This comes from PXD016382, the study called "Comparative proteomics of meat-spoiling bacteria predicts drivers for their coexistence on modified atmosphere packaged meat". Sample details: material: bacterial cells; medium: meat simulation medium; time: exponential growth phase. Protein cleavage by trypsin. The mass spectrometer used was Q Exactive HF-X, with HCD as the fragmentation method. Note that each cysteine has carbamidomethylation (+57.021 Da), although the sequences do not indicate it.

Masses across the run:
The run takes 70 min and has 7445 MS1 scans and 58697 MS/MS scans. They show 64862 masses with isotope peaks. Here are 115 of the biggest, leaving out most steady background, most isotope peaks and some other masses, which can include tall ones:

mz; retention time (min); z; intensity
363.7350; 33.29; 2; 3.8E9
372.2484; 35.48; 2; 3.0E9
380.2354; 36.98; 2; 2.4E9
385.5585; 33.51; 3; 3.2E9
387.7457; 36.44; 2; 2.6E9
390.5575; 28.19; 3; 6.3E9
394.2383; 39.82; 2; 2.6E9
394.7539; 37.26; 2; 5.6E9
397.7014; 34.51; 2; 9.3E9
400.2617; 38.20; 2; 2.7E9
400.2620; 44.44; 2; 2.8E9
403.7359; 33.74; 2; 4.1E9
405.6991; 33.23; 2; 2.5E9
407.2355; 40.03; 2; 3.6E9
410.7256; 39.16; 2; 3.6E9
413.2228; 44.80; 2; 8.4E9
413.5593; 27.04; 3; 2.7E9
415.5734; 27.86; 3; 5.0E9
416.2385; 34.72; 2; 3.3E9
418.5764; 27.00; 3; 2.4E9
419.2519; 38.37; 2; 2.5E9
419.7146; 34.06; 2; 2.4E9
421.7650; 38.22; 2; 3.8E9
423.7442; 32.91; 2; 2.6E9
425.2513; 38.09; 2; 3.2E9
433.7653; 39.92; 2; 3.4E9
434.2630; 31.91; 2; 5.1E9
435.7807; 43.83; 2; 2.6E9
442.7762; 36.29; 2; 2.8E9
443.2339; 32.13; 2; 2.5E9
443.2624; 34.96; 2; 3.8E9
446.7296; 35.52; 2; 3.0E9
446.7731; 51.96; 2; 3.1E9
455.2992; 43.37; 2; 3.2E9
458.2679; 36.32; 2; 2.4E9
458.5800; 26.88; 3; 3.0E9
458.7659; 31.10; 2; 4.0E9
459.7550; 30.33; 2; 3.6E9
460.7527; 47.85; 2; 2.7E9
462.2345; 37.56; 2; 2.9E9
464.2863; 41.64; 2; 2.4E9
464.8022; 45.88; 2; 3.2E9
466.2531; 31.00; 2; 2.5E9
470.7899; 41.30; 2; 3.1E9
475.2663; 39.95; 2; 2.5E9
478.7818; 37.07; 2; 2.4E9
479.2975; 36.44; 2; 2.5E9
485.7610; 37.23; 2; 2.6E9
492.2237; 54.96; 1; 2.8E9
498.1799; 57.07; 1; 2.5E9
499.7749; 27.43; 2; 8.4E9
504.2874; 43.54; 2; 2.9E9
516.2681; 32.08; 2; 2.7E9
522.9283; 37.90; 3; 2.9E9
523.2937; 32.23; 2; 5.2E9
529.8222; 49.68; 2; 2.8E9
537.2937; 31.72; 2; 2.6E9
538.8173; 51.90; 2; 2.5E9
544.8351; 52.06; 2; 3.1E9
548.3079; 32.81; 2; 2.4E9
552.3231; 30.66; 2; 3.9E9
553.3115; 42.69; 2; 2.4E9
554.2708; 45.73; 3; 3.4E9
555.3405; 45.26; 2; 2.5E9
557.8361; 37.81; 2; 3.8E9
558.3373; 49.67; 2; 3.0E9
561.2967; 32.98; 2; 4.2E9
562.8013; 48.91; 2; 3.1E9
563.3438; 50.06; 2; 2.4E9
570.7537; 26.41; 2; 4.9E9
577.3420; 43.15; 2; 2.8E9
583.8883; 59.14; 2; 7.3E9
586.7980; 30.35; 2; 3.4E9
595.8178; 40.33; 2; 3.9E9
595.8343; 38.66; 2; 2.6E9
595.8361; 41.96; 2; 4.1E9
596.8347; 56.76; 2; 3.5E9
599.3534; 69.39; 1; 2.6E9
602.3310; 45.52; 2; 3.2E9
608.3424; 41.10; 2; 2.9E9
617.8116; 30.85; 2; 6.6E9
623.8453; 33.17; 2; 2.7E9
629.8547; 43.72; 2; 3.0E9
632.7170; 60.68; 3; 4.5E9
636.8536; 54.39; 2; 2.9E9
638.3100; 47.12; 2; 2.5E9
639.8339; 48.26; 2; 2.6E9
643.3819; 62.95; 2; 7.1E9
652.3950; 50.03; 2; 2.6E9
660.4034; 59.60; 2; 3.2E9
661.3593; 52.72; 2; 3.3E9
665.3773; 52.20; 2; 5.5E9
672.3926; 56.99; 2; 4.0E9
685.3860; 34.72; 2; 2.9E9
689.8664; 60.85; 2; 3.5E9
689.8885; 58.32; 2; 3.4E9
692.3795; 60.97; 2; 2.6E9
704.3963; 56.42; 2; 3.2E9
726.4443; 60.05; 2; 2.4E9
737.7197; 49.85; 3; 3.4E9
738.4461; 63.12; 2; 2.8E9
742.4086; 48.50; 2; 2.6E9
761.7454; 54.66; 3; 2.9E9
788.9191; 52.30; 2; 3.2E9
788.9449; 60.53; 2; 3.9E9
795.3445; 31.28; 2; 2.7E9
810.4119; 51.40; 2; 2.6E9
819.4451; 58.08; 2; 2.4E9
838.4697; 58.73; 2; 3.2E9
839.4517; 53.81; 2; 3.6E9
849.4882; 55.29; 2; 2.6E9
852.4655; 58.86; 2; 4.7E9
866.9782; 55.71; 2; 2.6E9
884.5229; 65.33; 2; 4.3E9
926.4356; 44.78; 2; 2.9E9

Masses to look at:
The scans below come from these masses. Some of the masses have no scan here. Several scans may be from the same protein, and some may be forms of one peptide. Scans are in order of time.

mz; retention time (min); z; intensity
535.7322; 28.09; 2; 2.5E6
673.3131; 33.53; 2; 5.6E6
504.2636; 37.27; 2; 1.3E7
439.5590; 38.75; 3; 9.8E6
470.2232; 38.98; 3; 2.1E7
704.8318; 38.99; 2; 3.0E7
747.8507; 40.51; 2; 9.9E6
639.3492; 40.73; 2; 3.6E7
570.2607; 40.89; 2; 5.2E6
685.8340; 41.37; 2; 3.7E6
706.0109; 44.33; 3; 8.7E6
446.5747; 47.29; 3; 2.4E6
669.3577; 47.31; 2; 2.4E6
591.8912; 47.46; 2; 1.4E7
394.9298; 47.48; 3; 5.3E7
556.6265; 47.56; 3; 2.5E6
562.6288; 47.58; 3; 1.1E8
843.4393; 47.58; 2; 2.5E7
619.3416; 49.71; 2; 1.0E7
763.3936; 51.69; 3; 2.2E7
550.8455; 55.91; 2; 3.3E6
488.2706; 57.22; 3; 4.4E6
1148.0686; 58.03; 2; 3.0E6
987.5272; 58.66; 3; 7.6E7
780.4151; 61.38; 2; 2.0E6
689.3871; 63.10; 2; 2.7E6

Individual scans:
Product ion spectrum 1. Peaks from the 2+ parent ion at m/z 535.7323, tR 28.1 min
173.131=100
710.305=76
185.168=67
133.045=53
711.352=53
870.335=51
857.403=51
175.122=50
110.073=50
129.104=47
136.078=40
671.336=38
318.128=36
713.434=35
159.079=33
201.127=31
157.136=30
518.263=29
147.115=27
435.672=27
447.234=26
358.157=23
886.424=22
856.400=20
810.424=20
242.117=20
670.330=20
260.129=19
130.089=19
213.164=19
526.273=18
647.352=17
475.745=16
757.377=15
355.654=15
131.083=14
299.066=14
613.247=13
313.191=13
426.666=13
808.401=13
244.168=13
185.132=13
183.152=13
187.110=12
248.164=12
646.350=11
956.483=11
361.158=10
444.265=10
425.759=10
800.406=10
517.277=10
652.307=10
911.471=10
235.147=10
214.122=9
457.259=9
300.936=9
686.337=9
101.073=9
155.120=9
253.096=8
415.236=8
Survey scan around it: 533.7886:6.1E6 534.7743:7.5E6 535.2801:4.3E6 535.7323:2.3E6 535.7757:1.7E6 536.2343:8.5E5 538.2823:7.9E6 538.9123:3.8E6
Fragment ions:
C(cam) immonium	133.045
Y immonium	136.078
a2	173.131
y1	175.122
b2	201.127
y5(2+)	355.654
b3	361.158
y6-H2O(2+)	426.666
y6(2+)	435.672
y4	613.247
y5	710.305
y6	870.335
Match: TVCPYCDR (95%)
Protein: Glutaredoxin (BTBSAS_140013, A0A1D2K7X3)

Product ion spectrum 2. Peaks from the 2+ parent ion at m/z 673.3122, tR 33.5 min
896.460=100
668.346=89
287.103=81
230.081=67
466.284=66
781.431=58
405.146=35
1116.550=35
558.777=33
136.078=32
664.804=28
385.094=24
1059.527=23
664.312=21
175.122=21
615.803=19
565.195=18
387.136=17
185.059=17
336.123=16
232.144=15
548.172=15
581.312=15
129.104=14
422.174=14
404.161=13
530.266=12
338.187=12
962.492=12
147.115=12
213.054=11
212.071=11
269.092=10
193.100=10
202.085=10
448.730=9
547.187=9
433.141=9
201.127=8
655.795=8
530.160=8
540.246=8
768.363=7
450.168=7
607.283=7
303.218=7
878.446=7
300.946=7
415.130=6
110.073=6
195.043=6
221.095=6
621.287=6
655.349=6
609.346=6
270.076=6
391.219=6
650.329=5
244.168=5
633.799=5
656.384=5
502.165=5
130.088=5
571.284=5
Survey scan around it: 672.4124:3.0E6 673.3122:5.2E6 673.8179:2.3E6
Fragment ions:
y1-H2O	129.104
y1-NH3	130.088
Y immonium	136.078
y1	147.115
int GY-CO	193.100
int IS	201.127
a2	202.085
b2-H2O	212.071
b2-NH3	213.054
int GY	221.095
b2	230.081
b3-H2O	269.092
b3-NH3	270.076
b3	287.103
y2	303.218
int GYD	336.123
y6(2+)	391.219
a4	422.174
b4-NH3	433.141
y7(2+)	448.730
b4	450.168
y3	466.284
y8(2+)	530.266
b5-H2O	547.187
b5-NH3	548.172
y9(2+)	558.777
b5	565.195
y4	581.312
y10-NH3(2+)	607.283
y10(2+)	615.803
y5-H2O	650.329
prec-H2O(2+)	664.312
prec-NH3(2+)	664.804
y5	668.346
y6	781.431
y7-H2O	878.446
y7	896.460
y8	1059.527
y9	1116.550
Match: DNGYDISDYRK (99%)
Protein: oligo-1,6-glucosidase (CNY62_01070, A0A1D2LUD0)

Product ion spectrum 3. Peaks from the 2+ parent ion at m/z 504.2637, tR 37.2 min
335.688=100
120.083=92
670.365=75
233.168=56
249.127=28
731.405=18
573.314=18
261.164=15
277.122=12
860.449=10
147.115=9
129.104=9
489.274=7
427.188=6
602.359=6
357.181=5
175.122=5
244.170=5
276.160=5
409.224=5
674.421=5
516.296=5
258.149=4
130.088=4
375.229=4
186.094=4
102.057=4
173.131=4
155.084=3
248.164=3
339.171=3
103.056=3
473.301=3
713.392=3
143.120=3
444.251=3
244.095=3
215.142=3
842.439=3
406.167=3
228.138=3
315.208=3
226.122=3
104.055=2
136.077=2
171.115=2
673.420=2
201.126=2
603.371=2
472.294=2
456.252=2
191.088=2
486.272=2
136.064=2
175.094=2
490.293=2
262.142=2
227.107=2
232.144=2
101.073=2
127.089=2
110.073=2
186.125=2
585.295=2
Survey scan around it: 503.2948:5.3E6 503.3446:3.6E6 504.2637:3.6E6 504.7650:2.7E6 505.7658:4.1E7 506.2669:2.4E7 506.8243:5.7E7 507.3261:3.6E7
Fragment ions:
E immonium	102.057
F immonium	120.083
y1-H2O	129.104
y1-NH3	130.088
y1	147.115
a2	249.127
y2-H2O	258.149
y2	276.160
b2	277.122
int EIN-H2O	339.171
int EIN	357.181
y3	375.229
b3	406.167
int EINV	456.252
y4	489.274
y5	602.359
y6-H2O	713.392
y6	731.405
y7-H2O	842.439
y7	860.449
Match: FEEINVEK (99%)
Protein: oligo-1,6-glucosidase (CNY62_01070, A0A1D2LUD0)

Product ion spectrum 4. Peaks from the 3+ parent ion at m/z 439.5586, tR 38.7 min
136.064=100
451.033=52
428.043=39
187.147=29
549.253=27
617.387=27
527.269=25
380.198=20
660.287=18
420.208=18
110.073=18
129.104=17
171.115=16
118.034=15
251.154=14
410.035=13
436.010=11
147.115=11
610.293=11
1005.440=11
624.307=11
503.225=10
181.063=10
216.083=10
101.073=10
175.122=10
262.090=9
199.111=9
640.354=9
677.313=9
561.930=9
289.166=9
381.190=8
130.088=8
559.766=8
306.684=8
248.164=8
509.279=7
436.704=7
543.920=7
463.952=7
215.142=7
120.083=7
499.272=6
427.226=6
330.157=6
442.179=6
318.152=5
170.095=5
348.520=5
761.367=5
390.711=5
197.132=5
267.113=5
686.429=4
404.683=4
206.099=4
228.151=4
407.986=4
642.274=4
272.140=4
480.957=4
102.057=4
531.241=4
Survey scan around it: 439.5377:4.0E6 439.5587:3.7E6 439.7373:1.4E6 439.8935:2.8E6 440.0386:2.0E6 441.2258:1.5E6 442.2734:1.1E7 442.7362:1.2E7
Fragment ions:
Q immonium	101.073
E immonium	102.057
H immonium	110.073
F immonium	120.083
y1	175.122
b2	251.154
y2-NH3	272.140
y2	289.166
y5-H2O(2+)	330.157
b3	380.198
y3	420.208
a4	499.272
b4	527.269
y4-H2O	531.241
y4	549.253
b5	640.354
y5-NH3	660.287
y5	677.313
Match: LHEFIQEMNR (99%)
Protein: oligo-1,6-glucosidase (CNY62_01070, A0A1D2LUD0)

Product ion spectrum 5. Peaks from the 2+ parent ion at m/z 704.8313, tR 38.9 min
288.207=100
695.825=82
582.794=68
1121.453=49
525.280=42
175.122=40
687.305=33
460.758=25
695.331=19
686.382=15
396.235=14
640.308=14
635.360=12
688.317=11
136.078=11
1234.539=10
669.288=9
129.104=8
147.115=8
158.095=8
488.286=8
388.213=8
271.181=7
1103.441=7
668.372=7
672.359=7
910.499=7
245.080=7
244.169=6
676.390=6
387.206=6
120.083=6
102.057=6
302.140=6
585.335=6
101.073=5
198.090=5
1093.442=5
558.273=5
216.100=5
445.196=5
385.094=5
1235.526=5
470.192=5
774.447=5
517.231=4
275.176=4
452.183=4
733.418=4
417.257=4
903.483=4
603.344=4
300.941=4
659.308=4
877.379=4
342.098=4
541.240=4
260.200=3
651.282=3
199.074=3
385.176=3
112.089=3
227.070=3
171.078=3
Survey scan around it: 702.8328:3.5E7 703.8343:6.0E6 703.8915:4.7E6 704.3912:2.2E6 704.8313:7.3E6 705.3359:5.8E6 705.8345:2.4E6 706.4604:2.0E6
Fragment ions:
a1	102.057
R-NH3 immonium	112.089
F immonium	120.083
y1-NH3	158.095
y1	175.122
b2-H2O	227.070
b2	245.080
y2-NH3	271.181
y2	288.207
b3-H2O	342.098
y6(2+)	396.235
b7-H2O(2+)	452.183
y7(2+)	460.758
y4	488.286
y8(2+)	525.280
y9(2+)	582.794
y5	635.360
y10(2+)	640.308
prec-H2O(2+)	695.825
y7-NH3	903.483
b9-H2O	1103.441
b9	1121.453
b10	1234.539
Match: EDDEERFAELR (99%)
Protein: Glutaredoxin (BTBSAS_140013, A0A1D2K7X3)

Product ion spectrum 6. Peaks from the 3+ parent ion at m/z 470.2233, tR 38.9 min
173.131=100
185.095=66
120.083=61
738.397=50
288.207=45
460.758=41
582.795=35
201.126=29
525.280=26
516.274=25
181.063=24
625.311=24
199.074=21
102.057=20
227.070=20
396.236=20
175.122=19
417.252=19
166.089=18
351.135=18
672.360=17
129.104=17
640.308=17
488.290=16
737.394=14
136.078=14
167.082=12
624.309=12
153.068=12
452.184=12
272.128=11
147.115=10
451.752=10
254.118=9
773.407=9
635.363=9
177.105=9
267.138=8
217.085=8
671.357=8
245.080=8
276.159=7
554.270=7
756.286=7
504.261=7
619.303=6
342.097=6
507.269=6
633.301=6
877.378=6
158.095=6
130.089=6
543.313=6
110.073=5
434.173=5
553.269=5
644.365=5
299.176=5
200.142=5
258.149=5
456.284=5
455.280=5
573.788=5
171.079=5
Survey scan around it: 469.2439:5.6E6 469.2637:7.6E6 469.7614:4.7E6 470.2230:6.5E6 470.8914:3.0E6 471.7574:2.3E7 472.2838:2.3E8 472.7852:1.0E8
The same neutral mass as scan 5, at another charge and at about the same time. Recurring here: that scan's y2, y4, y5, y6(2+), y7(2+), y8(2+), y9(2+) and y10(2+).
Fragment ions:
a1	102.057
F immonium	120.083
y1-NH3	158.095
y1	175.122
a2	217.085
b2-H2O	227.070
b2	245.080
y2	288.207
b3-H2O	342.097
y6(2+)	396.236
y3	417.252
y7-H2O(2+)	451.752
b7-H2O(2+)	452.184
y7(2+)	460.758
y4	488.290
int ERFA	504.261
y8-H2O(2+)	516.274
y8(2+)	525.280
y9-H2O(2+)	573.788
y9(2+)	582.795
y5	635.363
y10(2+)	640.308
b6-H2O	756.286
Match: EDDEERFAELR (99%)
Protein: Glutaredoxin (BTBSAS_140013, A0A1D2K7X3)

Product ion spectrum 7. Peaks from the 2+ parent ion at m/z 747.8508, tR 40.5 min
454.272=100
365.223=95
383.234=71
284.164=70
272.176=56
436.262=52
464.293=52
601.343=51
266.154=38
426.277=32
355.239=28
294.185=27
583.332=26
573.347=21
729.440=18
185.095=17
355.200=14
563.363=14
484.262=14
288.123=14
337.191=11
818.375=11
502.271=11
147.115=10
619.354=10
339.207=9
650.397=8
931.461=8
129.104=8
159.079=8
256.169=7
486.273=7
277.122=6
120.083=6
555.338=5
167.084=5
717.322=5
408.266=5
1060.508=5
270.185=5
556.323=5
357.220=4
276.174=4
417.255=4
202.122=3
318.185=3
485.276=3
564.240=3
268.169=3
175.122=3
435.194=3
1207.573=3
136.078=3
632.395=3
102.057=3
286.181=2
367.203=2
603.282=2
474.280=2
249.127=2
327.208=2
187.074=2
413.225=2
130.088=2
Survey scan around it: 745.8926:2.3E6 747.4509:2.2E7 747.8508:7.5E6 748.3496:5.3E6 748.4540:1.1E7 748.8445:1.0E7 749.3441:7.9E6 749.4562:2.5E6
Fragment ions:
E immonium	102.057
F immonium	120.083
b2	159.079
y1	175.122
y2	272.176
b3	288.123
b4	435.194
b5	564.240
y5	603.282
y6	717.322
y7	818.375
y8	931.461
y9	1060.508
y10	1207.573
Match: TGEFELTNSEDPR (90%)
Protein: oligo-1,6-glucosidase (CNY62_01070, A0A1D2LUD0)

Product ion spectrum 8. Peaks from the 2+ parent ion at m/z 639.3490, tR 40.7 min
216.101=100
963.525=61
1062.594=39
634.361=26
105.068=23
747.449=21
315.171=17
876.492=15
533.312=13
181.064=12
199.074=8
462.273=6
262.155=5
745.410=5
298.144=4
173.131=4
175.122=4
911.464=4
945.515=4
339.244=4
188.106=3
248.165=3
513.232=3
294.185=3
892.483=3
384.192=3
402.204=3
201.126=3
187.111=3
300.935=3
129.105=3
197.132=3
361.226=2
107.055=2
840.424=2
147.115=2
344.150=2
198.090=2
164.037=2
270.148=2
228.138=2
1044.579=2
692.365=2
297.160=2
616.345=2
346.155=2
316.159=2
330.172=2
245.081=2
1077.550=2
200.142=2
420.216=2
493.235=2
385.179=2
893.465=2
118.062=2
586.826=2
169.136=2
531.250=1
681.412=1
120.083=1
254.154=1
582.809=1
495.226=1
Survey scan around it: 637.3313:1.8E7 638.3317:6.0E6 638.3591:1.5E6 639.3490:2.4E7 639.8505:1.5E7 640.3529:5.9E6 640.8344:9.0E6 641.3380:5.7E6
Fragment ions:
int TV-CO	173.131
y1	175.122
int VS	187.111
a2	188.106
b2-H2O	198.090
b2-NH3	199.074
int QV-CO	200.142
int TV	201.126
b2	216.101
int QV	228.138
y2	262.155
b3-H2O	297.160
b3-NH3	298.144
b3	315.171
int SEL	330.172
y3	361.226
b4-H2O	384.192
b4-NH3	385.179
b4	402.204
y4	462.273
b5	531.250
y5	533.312
y11-H2O(2+)	586.826
y6-H2O	616.345
y6	634.361
y7	747.449
y8	876.492
y9-H2O	945.515
y9	963.525
y10-H2O	1044.579
y10	1062.594
Match: SQVSELTATVSR (99%)
Protein: Uncharacterized protein (BTBSAS_90058, A0A1D2LPM0)

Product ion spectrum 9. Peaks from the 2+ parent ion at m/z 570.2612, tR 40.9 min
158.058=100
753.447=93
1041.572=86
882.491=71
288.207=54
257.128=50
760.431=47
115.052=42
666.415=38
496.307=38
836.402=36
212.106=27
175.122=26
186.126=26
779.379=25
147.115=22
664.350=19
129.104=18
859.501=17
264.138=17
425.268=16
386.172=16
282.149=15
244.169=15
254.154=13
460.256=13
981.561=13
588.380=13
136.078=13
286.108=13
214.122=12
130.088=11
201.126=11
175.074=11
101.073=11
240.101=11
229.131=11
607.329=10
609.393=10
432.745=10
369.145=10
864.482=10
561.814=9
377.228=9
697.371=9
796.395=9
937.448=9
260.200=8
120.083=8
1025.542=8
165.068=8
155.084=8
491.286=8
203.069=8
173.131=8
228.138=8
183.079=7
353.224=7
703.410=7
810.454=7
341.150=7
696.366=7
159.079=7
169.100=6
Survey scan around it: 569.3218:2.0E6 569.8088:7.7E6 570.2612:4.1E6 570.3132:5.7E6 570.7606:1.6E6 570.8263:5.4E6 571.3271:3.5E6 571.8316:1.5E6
Fragment ions:
F immonium	120.083
a2	175.074
y1	175.122
b2	203.069
b3-H2O	286.108
y2	288.207
y4	460.256
y5	607.329
y6	664.350
y7	779.379
y8	836.402
y9	937.448
Match: DSTGN(deam)GFGDLR (99%)
Protein: oligo-1,6-glucosidase (CNY62_01070, A0A1D2LUD0)

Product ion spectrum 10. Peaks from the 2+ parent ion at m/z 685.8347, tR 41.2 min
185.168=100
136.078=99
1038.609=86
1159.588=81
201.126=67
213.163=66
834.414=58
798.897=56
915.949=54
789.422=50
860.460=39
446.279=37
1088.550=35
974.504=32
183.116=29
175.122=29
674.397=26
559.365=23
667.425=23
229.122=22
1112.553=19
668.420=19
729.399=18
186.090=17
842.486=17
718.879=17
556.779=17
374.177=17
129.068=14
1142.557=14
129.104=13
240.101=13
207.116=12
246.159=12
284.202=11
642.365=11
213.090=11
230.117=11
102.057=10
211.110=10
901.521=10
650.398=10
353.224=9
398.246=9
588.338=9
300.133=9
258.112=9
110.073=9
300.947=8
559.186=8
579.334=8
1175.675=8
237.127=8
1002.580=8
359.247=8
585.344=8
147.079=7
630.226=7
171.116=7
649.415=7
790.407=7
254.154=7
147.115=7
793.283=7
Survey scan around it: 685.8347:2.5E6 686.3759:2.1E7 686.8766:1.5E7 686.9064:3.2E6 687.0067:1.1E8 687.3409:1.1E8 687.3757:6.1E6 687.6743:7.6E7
Fragment ions: none made
Match: no peptide assigned

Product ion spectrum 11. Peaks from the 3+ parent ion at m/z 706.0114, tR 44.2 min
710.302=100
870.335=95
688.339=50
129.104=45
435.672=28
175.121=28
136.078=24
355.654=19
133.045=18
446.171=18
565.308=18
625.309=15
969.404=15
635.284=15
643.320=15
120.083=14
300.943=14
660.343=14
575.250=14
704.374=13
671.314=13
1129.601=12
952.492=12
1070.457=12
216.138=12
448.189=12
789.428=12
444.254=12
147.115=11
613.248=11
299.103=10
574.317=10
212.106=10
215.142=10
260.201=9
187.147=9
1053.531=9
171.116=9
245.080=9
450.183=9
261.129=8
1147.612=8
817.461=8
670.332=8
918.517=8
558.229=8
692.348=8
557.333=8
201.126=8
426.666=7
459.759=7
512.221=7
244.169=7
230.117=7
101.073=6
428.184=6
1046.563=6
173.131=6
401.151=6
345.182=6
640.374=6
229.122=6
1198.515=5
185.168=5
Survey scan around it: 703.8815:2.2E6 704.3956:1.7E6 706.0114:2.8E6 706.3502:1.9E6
Against scan 1, the neutral mass is about 1045.56 Da heavier. Shared peaks include scan 1's y1, y4, y5, y5(2+), y6 and y6(2+).
Fragment ions:
Q immonium	101.073
C(cam) immonium	133.045
Y immonium	136.078
int TV-CO	173.131
y1	175.121
int LT-CO	187.147
int TV	201.126
int TQ-H2O	212.106
int LT	215.142
b2	216.138
int EV	229.122
int TQ	230.117
int LM(ox)	261.129
b3	345.182
y5(2+)	355.654
y6-H2O(2+)	426.666
y6(2+)	435.672
b4	444.254
y3	450.183
b8(2+)	459.759
b5	557.333
b10-H2O(2+)	565.308
b10(2+)	574.317
y4	613.248
b6-CH4SO	640.374
b6	704.374
y5	710.302
b7	817.461
y6	870.335
b8	918.517
y7	969.404
b9	1046.563
y8	1070.457
b10-H2O	1129.601
b10	1147.612
y9	1198.515
Match: SKEVLM(ox)LTQTVCPYCDR (99%)
Protein: Glutaredoxin (BTBSAS_140013, A0A1D2K7X3)

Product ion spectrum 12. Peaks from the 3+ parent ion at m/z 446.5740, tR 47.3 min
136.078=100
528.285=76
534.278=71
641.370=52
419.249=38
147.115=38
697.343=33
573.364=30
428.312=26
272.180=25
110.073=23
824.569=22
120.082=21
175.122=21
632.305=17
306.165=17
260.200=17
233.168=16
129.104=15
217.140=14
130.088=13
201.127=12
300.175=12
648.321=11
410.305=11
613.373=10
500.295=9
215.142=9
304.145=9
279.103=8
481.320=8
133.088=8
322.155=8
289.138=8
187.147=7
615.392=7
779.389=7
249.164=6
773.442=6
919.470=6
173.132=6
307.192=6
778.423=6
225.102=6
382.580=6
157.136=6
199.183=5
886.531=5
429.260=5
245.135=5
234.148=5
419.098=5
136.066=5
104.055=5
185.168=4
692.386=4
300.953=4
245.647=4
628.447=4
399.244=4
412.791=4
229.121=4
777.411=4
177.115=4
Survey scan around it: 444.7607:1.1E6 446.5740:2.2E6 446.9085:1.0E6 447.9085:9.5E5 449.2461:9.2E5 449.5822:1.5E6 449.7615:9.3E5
Fragment ions:
M immonium	104.055
Y immonium	136.078
y1	175.122
int DL-CO	201.127
int LM-CO	217.140
int DL	229.121
int LM	245.135
int YD	279.103
y2-NH3	289.138
y2	306.165
b3	399.244
y3	419.249
b4	528.285
y4	534.278
a5	613.373
b5	641.370
y5	697.343
b7	919.470
Match: LREEIYDLMR (99%)
Protein: oligo-1,6-glucosidase (CNY62_01070, A0A1D2LUD0)

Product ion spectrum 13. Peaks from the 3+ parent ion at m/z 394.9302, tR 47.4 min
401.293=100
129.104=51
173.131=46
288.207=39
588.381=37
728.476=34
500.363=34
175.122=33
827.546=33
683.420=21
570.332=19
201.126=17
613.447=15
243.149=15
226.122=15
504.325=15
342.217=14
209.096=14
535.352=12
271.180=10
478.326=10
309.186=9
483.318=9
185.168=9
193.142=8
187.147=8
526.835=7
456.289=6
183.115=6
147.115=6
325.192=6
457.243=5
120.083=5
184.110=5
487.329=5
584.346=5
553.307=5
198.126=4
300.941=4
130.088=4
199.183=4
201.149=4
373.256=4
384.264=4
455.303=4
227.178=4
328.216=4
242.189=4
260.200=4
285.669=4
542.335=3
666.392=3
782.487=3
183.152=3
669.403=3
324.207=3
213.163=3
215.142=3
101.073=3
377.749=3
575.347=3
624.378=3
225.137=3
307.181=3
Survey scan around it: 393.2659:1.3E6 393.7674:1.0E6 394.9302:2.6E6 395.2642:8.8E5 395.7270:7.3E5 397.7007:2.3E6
Fragment ions:
y1	175.122
int LV-CO	185.168
int IL-CO	199.183
y3(2+)	201.149
int LV	213.163
int IL	227.178
int NK	243.149
y2-NH3	271.180
b5(2+)	285.669
y2	288.207
int NKV	342.217
y3-NH3	384.264
y3	401.293
b4	455.303
int KVDL	456.289
int NKVD	457.243
y8(2+)	478.326
y4	500.363
y9-NH3(2+)	526.835
y9(2+)	535.352
a5	542.335
b5-NH3	553.307
b5	570.332
y5	613.447
b6-NH3	666.392
b6	683.420
y6	728.476
b7	782.487
y7	827.546
Match: INKVDLVILR (99%)
Protein: Transcription antitermination protein NusB (nusB, A0A1D2K6T1)

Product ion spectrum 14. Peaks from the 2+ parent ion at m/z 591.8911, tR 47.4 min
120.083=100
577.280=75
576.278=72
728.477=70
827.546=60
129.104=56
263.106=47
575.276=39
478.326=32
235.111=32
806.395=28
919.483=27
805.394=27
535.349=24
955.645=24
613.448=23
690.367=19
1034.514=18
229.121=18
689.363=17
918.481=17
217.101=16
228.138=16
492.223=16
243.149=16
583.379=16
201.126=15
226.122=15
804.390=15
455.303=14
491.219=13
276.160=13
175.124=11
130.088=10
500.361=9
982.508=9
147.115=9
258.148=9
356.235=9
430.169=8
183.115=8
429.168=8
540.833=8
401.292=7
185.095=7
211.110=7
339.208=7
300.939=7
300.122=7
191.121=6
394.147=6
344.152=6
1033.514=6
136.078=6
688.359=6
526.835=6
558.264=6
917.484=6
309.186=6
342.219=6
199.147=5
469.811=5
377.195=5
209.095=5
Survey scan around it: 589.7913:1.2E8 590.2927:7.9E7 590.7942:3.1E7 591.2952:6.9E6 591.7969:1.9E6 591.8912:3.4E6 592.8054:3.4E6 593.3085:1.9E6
Same neutral mass as scan 13, at another charge and at about the same time. Recurring here: that scan's y1, y3, y4, y5, y6, y7, y8(2+) and y9(2+).
Fragment ions:
y1	175.124
b2-NH3	211.110
b2	228.138
b3-NH3	339.208
int NKV	342.219
b3	356.235
y3	401.292
b4	455.303
y8-NH3(2+)	469.811
y8(2+)	478.326
y4	500.361
y9-NH3(2+)	526.835
y9(2+)	535.349
prec-NH3(2+)	583.379
y5	613.448
y6	728.477
y7	827.546
y8	955.645
Match: INKVDLVILR (99%)
Protein: Transcription antitermination protein NusB (nusB, A0A1D2K6T1)

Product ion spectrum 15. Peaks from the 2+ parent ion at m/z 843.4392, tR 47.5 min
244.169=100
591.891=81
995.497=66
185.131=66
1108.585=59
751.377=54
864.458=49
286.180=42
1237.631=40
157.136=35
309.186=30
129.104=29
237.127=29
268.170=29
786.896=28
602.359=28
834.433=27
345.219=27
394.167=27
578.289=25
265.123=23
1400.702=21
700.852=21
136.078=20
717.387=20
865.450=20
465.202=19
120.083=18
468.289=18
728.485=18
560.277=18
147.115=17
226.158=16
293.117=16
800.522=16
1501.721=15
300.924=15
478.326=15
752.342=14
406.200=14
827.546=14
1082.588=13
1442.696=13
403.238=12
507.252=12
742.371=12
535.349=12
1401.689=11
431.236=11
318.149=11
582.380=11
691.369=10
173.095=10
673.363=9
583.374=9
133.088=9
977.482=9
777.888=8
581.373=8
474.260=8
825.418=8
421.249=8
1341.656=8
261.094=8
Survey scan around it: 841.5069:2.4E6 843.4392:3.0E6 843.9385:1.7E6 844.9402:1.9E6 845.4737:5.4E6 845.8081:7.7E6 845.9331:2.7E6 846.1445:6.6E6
Fragment ions:
F immonium	120.083
y1-H2O	129.104
Y immonium	136.078
y1	147.115
a2	157.136
int AT	173.095
b2	185.131
y2-H2O	226.158
int TY-CO	237.127
y2	244.169
int TY	265.123
b3-H2O	268.170
b3	286.180
int YE	293.117
y3	345.219
int TYE	394.167
int YEL	406.200
b4-H2O	431.236
int ATYE	465.202
y4	474.260
int TYEL	507.252
b5-H2O	560.277
b5	578.289
y5	602.359
b6-H2O	673.363
b6	691.369
y11(2+)	700.852
y6	717.387
y12-H2O(2+)	742.371
y12(2+)	751.377
y13-H2O(2+)	777.888
y13(2+)	786.896
prec-H2O(2+)	834.433
y7	864.458
y8-H2O	977.482
y8	995.497
y9	1108.585
y10	1237.631
b11	1341.656
y11	1400.702
b12	1442.696
Match: IATYELMFDKETPK (99%)
Protein: Transcription antitermination protein NusB (nusB, A0A1D2K6T1)

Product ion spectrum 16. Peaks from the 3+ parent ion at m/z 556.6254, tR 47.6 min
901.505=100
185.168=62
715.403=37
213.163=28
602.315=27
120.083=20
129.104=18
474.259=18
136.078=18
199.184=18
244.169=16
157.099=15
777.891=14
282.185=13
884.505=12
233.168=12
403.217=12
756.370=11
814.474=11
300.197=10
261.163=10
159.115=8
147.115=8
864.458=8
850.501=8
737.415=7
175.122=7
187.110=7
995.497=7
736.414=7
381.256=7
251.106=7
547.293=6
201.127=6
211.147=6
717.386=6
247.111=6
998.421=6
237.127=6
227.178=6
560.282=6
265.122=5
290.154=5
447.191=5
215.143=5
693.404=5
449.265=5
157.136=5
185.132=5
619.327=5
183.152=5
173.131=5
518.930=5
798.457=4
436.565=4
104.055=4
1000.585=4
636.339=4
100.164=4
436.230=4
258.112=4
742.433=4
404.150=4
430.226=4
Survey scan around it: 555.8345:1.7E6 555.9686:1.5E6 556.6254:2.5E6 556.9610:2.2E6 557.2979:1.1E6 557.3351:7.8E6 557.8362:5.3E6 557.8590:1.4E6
Against scan 15, this peptide measures about 18.01 Da lighter. Shared peaks include scan 15's b2, y1, y2, y4, y6, y7 and y8. Moved by the same mass, divided by the ion's charge: that scan's b5 to 560.282, y13(2+) to 777.891.
Fragment ions:
M immonium	104.055
F immonium	120.083
y1-H2O	129.104
Y immonium	136.078
y1	147.115
a2	157.136
b2	185.132
y2	244.169
y4	474.259
y13(3+)	518.930
b5	560.282
y10(2+)	619.327
y6	717.386
y13(2+)	777.891
y7	864.458
y8	995.497
Match: IAT(-h2o)YELMFDKETPK (60%) / IATYE(-h2o)LMFDKETPK (15%)
Too few site-determining ions to place the modification firmly.
Protein: Transcription antitermination protein NusB (nusB, A0A1D2K6T1), if the peptide is right

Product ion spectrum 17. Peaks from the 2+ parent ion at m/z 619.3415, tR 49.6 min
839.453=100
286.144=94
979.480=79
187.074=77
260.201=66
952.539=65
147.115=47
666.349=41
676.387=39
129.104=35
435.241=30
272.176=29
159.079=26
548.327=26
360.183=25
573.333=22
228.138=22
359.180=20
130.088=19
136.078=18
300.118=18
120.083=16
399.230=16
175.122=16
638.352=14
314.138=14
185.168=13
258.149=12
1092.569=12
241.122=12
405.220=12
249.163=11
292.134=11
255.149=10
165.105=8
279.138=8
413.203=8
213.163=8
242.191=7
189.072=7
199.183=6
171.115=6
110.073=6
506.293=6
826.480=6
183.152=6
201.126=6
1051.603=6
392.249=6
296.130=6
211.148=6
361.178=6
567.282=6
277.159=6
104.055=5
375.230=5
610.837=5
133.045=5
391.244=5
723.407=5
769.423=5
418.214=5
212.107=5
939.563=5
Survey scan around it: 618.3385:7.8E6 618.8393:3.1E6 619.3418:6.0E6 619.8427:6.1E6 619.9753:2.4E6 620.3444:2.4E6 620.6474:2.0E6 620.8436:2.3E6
Fragment ions:
Y immonium	136.078
a2	159.079
int AV	171.115
y1	175.122
int VI-CO	185.168
b2	187.074
int VI	213.163
int IY-CO	249.163
y2-NH3	255.149
a3	258.149
y2	272.176
int IY	277.159
b3	286.144
int YQ	292.134
b4	399.230
int IYQ	405.220
y3-NH3	418.214
y3	435.241
y4	548.327
y5	676.387
y6	839.453
y7	952.539
y8	1051.603
Match: DAVIYQIYPR (99%)
Protein: oligo-1,6-glucosidase (CNY62_01070, A0A1D2LUD0)

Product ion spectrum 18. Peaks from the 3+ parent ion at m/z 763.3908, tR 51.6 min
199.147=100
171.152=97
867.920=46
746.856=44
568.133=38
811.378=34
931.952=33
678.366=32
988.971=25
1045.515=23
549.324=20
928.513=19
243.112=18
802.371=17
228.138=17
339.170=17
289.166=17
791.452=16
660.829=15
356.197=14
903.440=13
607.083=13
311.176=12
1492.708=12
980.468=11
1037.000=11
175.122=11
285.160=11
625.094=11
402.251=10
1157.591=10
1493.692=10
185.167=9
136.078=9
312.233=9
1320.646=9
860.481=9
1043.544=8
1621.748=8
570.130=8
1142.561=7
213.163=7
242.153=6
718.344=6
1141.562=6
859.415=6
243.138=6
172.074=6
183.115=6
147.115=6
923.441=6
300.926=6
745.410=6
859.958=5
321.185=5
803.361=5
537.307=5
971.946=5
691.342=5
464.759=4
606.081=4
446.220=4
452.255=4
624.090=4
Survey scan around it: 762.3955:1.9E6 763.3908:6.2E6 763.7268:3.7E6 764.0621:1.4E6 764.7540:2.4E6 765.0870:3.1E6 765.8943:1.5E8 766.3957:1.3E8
Fragment ions:
Y immonium	136.078
a2	171.152
int NG	172.074
y1	175.122
int VL-CO	185.167
b2	199.147
int VL	213.163
int LN	228.138
int GAL	242.153
int NGA	243.112
int LE	243.138
int LNG	285.160
y2	289.166
b3	312.233
int LNGA	356.197
y3	402.251
y7(2+)	464.759
b6-NH3	537.307
y4	549.324
y10(2+)	660.829
y5	678.366
y11(2+)	718.344
y12(2+)	746.856
y6	791.452
y13-H2O(2+)	802.371
y13(2+)	811.378
y14-NH3(2+)	859.415
y14(2+)	867.920
y15(2+)	903.440
y16-NH3(2+)	923.441
y7	928.513
y16(2+)	931.952
y17-NH3(2+)	980.468
y17(2+)	988.971
y18-NH3(2+)	1037.000
y8	1043.544
y18(2+)	1045.515
y9	1157.591
y10	1320.646
y12	1492.708
y13	1621.748
Match: VVLNGALEGDYNDHIEFINR (99%)
Protein: Glutaredoxin (BTBSAS_140013, A0A1D2K7X3)

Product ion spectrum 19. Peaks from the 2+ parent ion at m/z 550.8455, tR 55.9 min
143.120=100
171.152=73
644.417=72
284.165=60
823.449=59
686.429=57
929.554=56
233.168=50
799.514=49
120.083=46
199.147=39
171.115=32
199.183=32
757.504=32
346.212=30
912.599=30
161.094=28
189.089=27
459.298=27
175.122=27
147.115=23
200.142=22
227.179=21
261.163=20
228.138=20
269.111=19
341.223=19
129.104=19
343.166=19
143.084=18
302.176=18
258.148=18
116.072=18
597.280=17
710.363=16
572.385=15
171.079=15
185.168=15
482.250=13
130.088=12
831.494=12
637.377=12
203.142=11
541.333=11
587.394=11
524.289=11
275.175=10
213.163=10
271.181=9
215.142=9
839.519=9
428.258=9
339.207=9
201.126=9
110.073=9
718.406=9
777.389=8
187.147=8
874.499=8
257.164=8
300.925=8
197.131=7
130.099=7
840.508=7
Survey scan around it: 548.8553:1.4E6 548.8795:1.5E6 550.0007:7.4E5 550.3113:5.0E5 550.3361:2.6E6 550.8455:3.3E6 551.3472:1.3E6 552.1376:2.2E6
Fragment ions:
y1-H2O	129.104
y1-NH3	130.088
y1	147.115
a2	161.094
b2-H2O	171.079
b2	189.089
y2-H2O	257.164
y2-NH3	258.148
y2	275.175
b3-H2O	284.165
b3	302.176
int LLN	341.223
y3	346.212
y4	459.298
y5	572.385
y6	686.429
y7	799.514
y8	912.599
Match: STLLNILAQK (99%)
Protein: Putative ATPase (BTBSAS_50107, A0A2X0Q398)
Further peaks fit a co-eluting peptide: GIGDIGSIVLR [z=2] - b2 171.115, y1 175.122, b3 228.138, b4 343.166, y5 587.394, y6 644.417, y7 757.504, y9 929.554

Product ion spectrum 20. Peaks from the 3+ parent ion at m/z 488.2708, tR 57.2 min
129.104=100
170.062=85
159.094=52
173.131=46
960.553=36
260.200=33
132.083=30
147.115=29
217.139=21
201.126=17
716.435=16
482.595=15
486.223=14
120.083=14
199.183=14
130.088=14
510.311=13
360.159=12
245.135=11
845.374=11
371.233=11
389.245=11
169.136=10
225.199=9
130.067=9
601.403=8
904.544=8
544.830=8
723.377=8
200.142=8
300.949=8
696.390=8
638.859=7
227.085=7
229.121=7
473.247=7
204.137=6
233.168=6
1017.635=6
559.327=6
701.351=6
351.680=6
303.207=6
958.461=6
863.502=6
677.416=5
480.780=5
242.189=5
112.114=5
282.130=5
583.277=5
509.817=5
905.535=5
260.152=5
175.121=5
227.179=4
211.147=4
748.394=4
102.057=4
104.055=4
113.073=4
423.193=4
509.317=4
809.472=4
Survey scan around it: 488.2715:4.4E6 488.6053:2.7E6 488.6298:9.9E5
Fragment ions:
E immonium	102.057
M immonium	104.055
F immonium	120.083
y1-H2O	129.104
y1-NH3	130.088
y1	147.115
W immonium	159.094
y2-H2O	242.189
y2	260.200
int PFD	360.159
y3-H2O	371.233
y3	389.245
b7-NH3(2+)	423.193
int PFDL	473.247
y8(2+)	480.780
prec-NH3(3+)	482.595
b4-NH3	486.223
y9(2+)	544.830
b5-NH3	583.277
y5	601.403
y11(2+)	638.859
y6	716.435
b7-NH3	845.374
y7	863.502
b8-NH3	958.461
y8	960.553
Match: WGMKPFDLVELK (99%)
Protein: oligo-1,6-glucosidase (CNY62_01070, A0A1D2LUD0)

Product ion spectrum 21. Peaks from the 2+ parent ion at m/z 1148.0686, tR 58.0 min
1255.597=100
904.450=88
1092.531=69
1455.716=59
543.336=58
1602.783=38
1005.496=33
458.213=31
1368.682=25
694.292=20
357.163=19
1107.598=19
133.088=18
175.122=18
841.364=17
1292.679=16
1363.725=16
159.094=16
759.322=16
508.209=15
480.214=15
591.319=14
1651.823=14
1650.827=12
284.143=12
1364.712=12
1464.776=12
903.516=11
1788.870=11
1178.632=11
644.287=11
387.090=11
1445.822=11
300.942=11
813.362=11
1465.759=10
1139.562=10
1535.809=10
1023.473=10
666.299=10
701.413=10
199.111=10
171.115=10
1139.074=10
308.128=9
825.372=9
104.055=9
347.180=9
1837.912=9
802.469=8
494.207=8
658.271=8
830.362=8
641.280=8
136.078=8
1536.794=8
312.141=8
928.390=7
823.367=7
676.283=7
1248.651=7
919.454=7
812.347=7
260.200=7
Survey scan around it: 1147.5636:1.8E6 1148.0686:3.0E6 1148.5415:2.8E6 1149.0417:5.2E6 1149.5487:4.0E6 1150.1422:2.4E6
Fragment ions:
M immonium	104.055
W immonium	159.094
a2	171.115
b2	199.111
y2	260.200
b3-H2O	312.141
int PMQ	357.163
b4	458.213
y4	543.336
b5	644.287
int PMQWD	658.271
y6	701.413
b6	759.322
b7-H2O	812.347
b7	830.362
y8	903.516
y10	1107.598
y11	1178.632
y12	1292.679
y13	1363.725
y14	1464.776
y15	1535.809
y16	1650.827
y16 13C	1651.823
Match: TPMQWDATANAGFTTGTPWLK via the M+1 peak (99%)
Protein: oligo-1,6-glucosidase (CNY62_01070, A0A1D2LUD0)

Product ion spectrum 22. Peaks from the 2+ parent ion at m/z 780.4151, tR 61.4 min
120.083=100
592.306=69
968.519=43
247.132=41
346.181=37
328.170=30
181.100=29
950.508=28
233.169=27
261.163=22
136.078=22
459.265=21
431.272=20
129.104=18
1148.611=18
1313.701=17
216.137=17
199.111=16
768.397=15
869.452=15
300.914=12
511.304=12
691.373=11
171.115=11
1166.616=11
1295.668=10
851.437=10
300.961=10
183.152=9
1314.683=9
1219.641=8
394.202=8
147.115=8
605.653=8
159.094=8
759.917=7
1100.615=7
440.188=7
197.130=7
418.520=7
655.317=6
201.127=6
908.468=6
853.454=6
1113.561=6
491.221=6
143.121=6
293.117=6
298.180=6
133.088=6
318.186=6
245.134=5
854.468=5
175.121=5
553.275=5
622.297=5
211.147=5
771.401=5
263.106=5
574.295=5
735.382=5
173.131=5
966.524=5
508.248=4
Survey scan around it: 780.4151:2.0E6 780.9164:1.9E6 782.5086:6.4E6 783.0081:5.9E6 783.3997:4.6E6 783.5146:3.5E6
Fragment ions:
F immonium	120.083
Y immonium	136.078
int TV-CO	173.131
int VP	197.130
b2-NH3	199.111
int TV	201.127
b2	216.137
int FL-CO	233.169
y2	247.132
int FL	261.163
int YE	293.117
int TVP	298.180
int PTF-H2O	328.170
int PTF	346.181
y3	394.202
int YEF	440.188
int PTFI	459.265
b4-NH3	491.221
b4	508.248
int YEFL	553.275
y5-H2O	574.295
y5	592.306
b5	655.317
y6	691.373
b6	768.397
prec-H2O(2+)	771.401
b7-H2O	851.437
b7	869.452
b8-H2O	950.508
b8	968.519
b10-H2O	1148.611
b10	1166.616
b11-H2O	1295.668
b11	1313.701
Match: SKYEFLTVPTFID (99%)
Protein: Glutaredoxin (BTBSAS_140013, A0A1D2K7X3)

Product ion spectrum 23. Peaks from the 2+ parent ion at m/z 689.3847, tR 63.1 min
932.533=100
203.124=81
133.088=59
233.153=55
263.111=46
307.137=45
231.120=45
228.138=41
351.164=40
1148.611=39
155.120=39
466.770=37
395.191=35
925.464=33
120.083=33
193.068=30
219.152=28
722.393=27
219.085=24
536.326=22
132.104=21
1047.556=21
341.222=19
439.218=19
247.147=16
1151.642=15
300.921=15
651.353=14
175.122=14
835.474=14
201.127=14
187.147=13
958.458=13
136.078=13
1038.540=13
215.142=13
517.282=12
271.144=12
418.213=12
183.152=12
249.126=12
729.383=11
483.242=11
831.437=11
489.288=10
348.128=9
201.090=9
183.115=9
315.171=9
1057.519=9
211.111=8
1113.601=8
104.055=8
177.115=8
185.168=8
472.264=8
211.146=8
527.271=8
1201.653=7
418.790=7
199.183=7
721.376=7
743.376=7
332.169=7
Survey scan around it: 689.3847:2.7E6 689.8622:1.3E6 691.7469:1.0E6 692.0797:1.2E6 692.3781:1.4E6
Fragment ions:
F immonium	120.083
y1	132.104
y2-H2O	215.142
a2	219.152
y2	233.153
b2	247.147
b4	418.213
a5	489.288
b5	517.282
y7-H2O	729.383
y11-NH3	1113.601
Match: FVNGVISNIAETI via the M+1 peak (90%)
Protein: Transcription antitermination protein NusB (nusB, A0A1D2K6T1)

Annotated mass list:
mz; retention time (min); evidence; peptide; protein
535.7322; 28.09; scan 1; TVCPYCDR; Glutaredoxin (A0A1D2K7X3)
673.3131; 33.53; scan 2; DNGYDISDYRK; oligo-1,6-glucosidase (A0A1D2LUD0)
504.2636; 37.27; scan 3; FEEINVEK; oligo-1,6-glucosidase (A0A1D2LUD0)
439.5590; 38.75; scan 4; LHEFIQEMNR; oligo-1,6-glucosidase (A0A1D2LUD0)
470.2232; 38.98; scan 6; EDDEERFAELR; Glutaredoxin (A0A1D2K7X3)
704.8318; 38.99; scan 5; EDDEERFAELR; Glutaredoxin (A0A1D2K7X3)
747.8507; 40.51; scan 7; TGEFELTNSEDPR; oligo-1,6-glucosidase (A0A1D2LUD0)
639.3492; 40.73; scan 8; SQVSELTATVSR; Uncharacterized protein (A0A1D2LPM0)
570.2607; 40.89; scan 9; DSTGN(deam)GFGDLR; oligo-1,6-glucosidase (A0A1D2LUD0)
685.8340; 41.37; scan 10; no label; -
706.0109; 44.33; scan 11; SKEVLM(ox)LTQTVCPYCDR; Glutaredoxin (A0A1D2K7X3)
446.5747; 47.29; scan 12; LREEIYDLMR; oligo-1,6-glucosidase (A0A1D2LUD0)
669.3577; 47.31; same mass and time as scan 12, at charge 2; LREEIYDLMR; oligo-1,6-glucosidase (A0A1D2LUD0)
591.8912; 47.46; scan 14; INKVDLVILR; nusB
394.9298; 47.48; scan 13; INKVDLVILR; nusB
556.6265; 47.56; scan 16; IAT(-h2o)YELMFDKETPK (uncertain); nusB, if the peptide is right
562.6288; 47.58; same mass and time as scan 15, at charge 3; IATYELMFDKETPK; nusB
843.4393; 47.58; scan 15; IATYELMFDKETPK; nusB
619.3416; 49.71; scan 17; DAVIYQIYPR; oligo-1,6-glucosidase (A0A1D2LUD0)
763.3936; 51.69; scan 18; VVLNGALEGDYNDHIEFINR; Glutaredoxin (A0A1D2K7X3)
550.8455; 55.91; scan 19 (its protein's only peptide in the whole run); STLLNILAQK; Putative ATPase (A0A2X0Q398) (rests on one peptide)
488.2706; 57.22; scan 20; WGMKPFDLVELK; oligo-1,6-glucosidase (A0A1D2LUD0)
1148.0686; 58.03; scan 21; TPMQWDATANAGFTTGTPWLK via the M+1 peak; oligo-1,6-glucosidase (A0A1D2LUD0)
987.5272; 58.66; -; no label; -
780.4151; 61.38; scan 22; SKYEFLTVPTFID; Glutaredoxin (A0A1D2K7X3)
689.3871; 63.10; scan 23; FVNGVISNIAETI via the M+1 peak; nusB

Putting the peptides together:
- Scans 1, 5, 6, 11, 18 and 22: 5 peptides of Glutaredoxin (BTBSAS_140013, A0A1D2K7X3). These scans cover residues 2-18 and 21-64 of its 89 residues.
- Scans 2, 3, 4, 7, 9, 12, 17, 20 and 21: 9 peptides of oligo-1,6-glucosidase (CNY62_01070, A0A1D2LUD0). These scans cover residues 6-15, 19-29, 58-68, 176-185, 230-239, 294-305, 420-440, 445-452 and 479-491 of its 558 residues.
- Scans 13, 14, 15 and 23: 3 peptides of Transcription antitermination protein NusB (nusB, A0A1D2K6T1). These scans cover residues 70-93 and 115-127 of its 127 residues. Scan 16 may belong here too.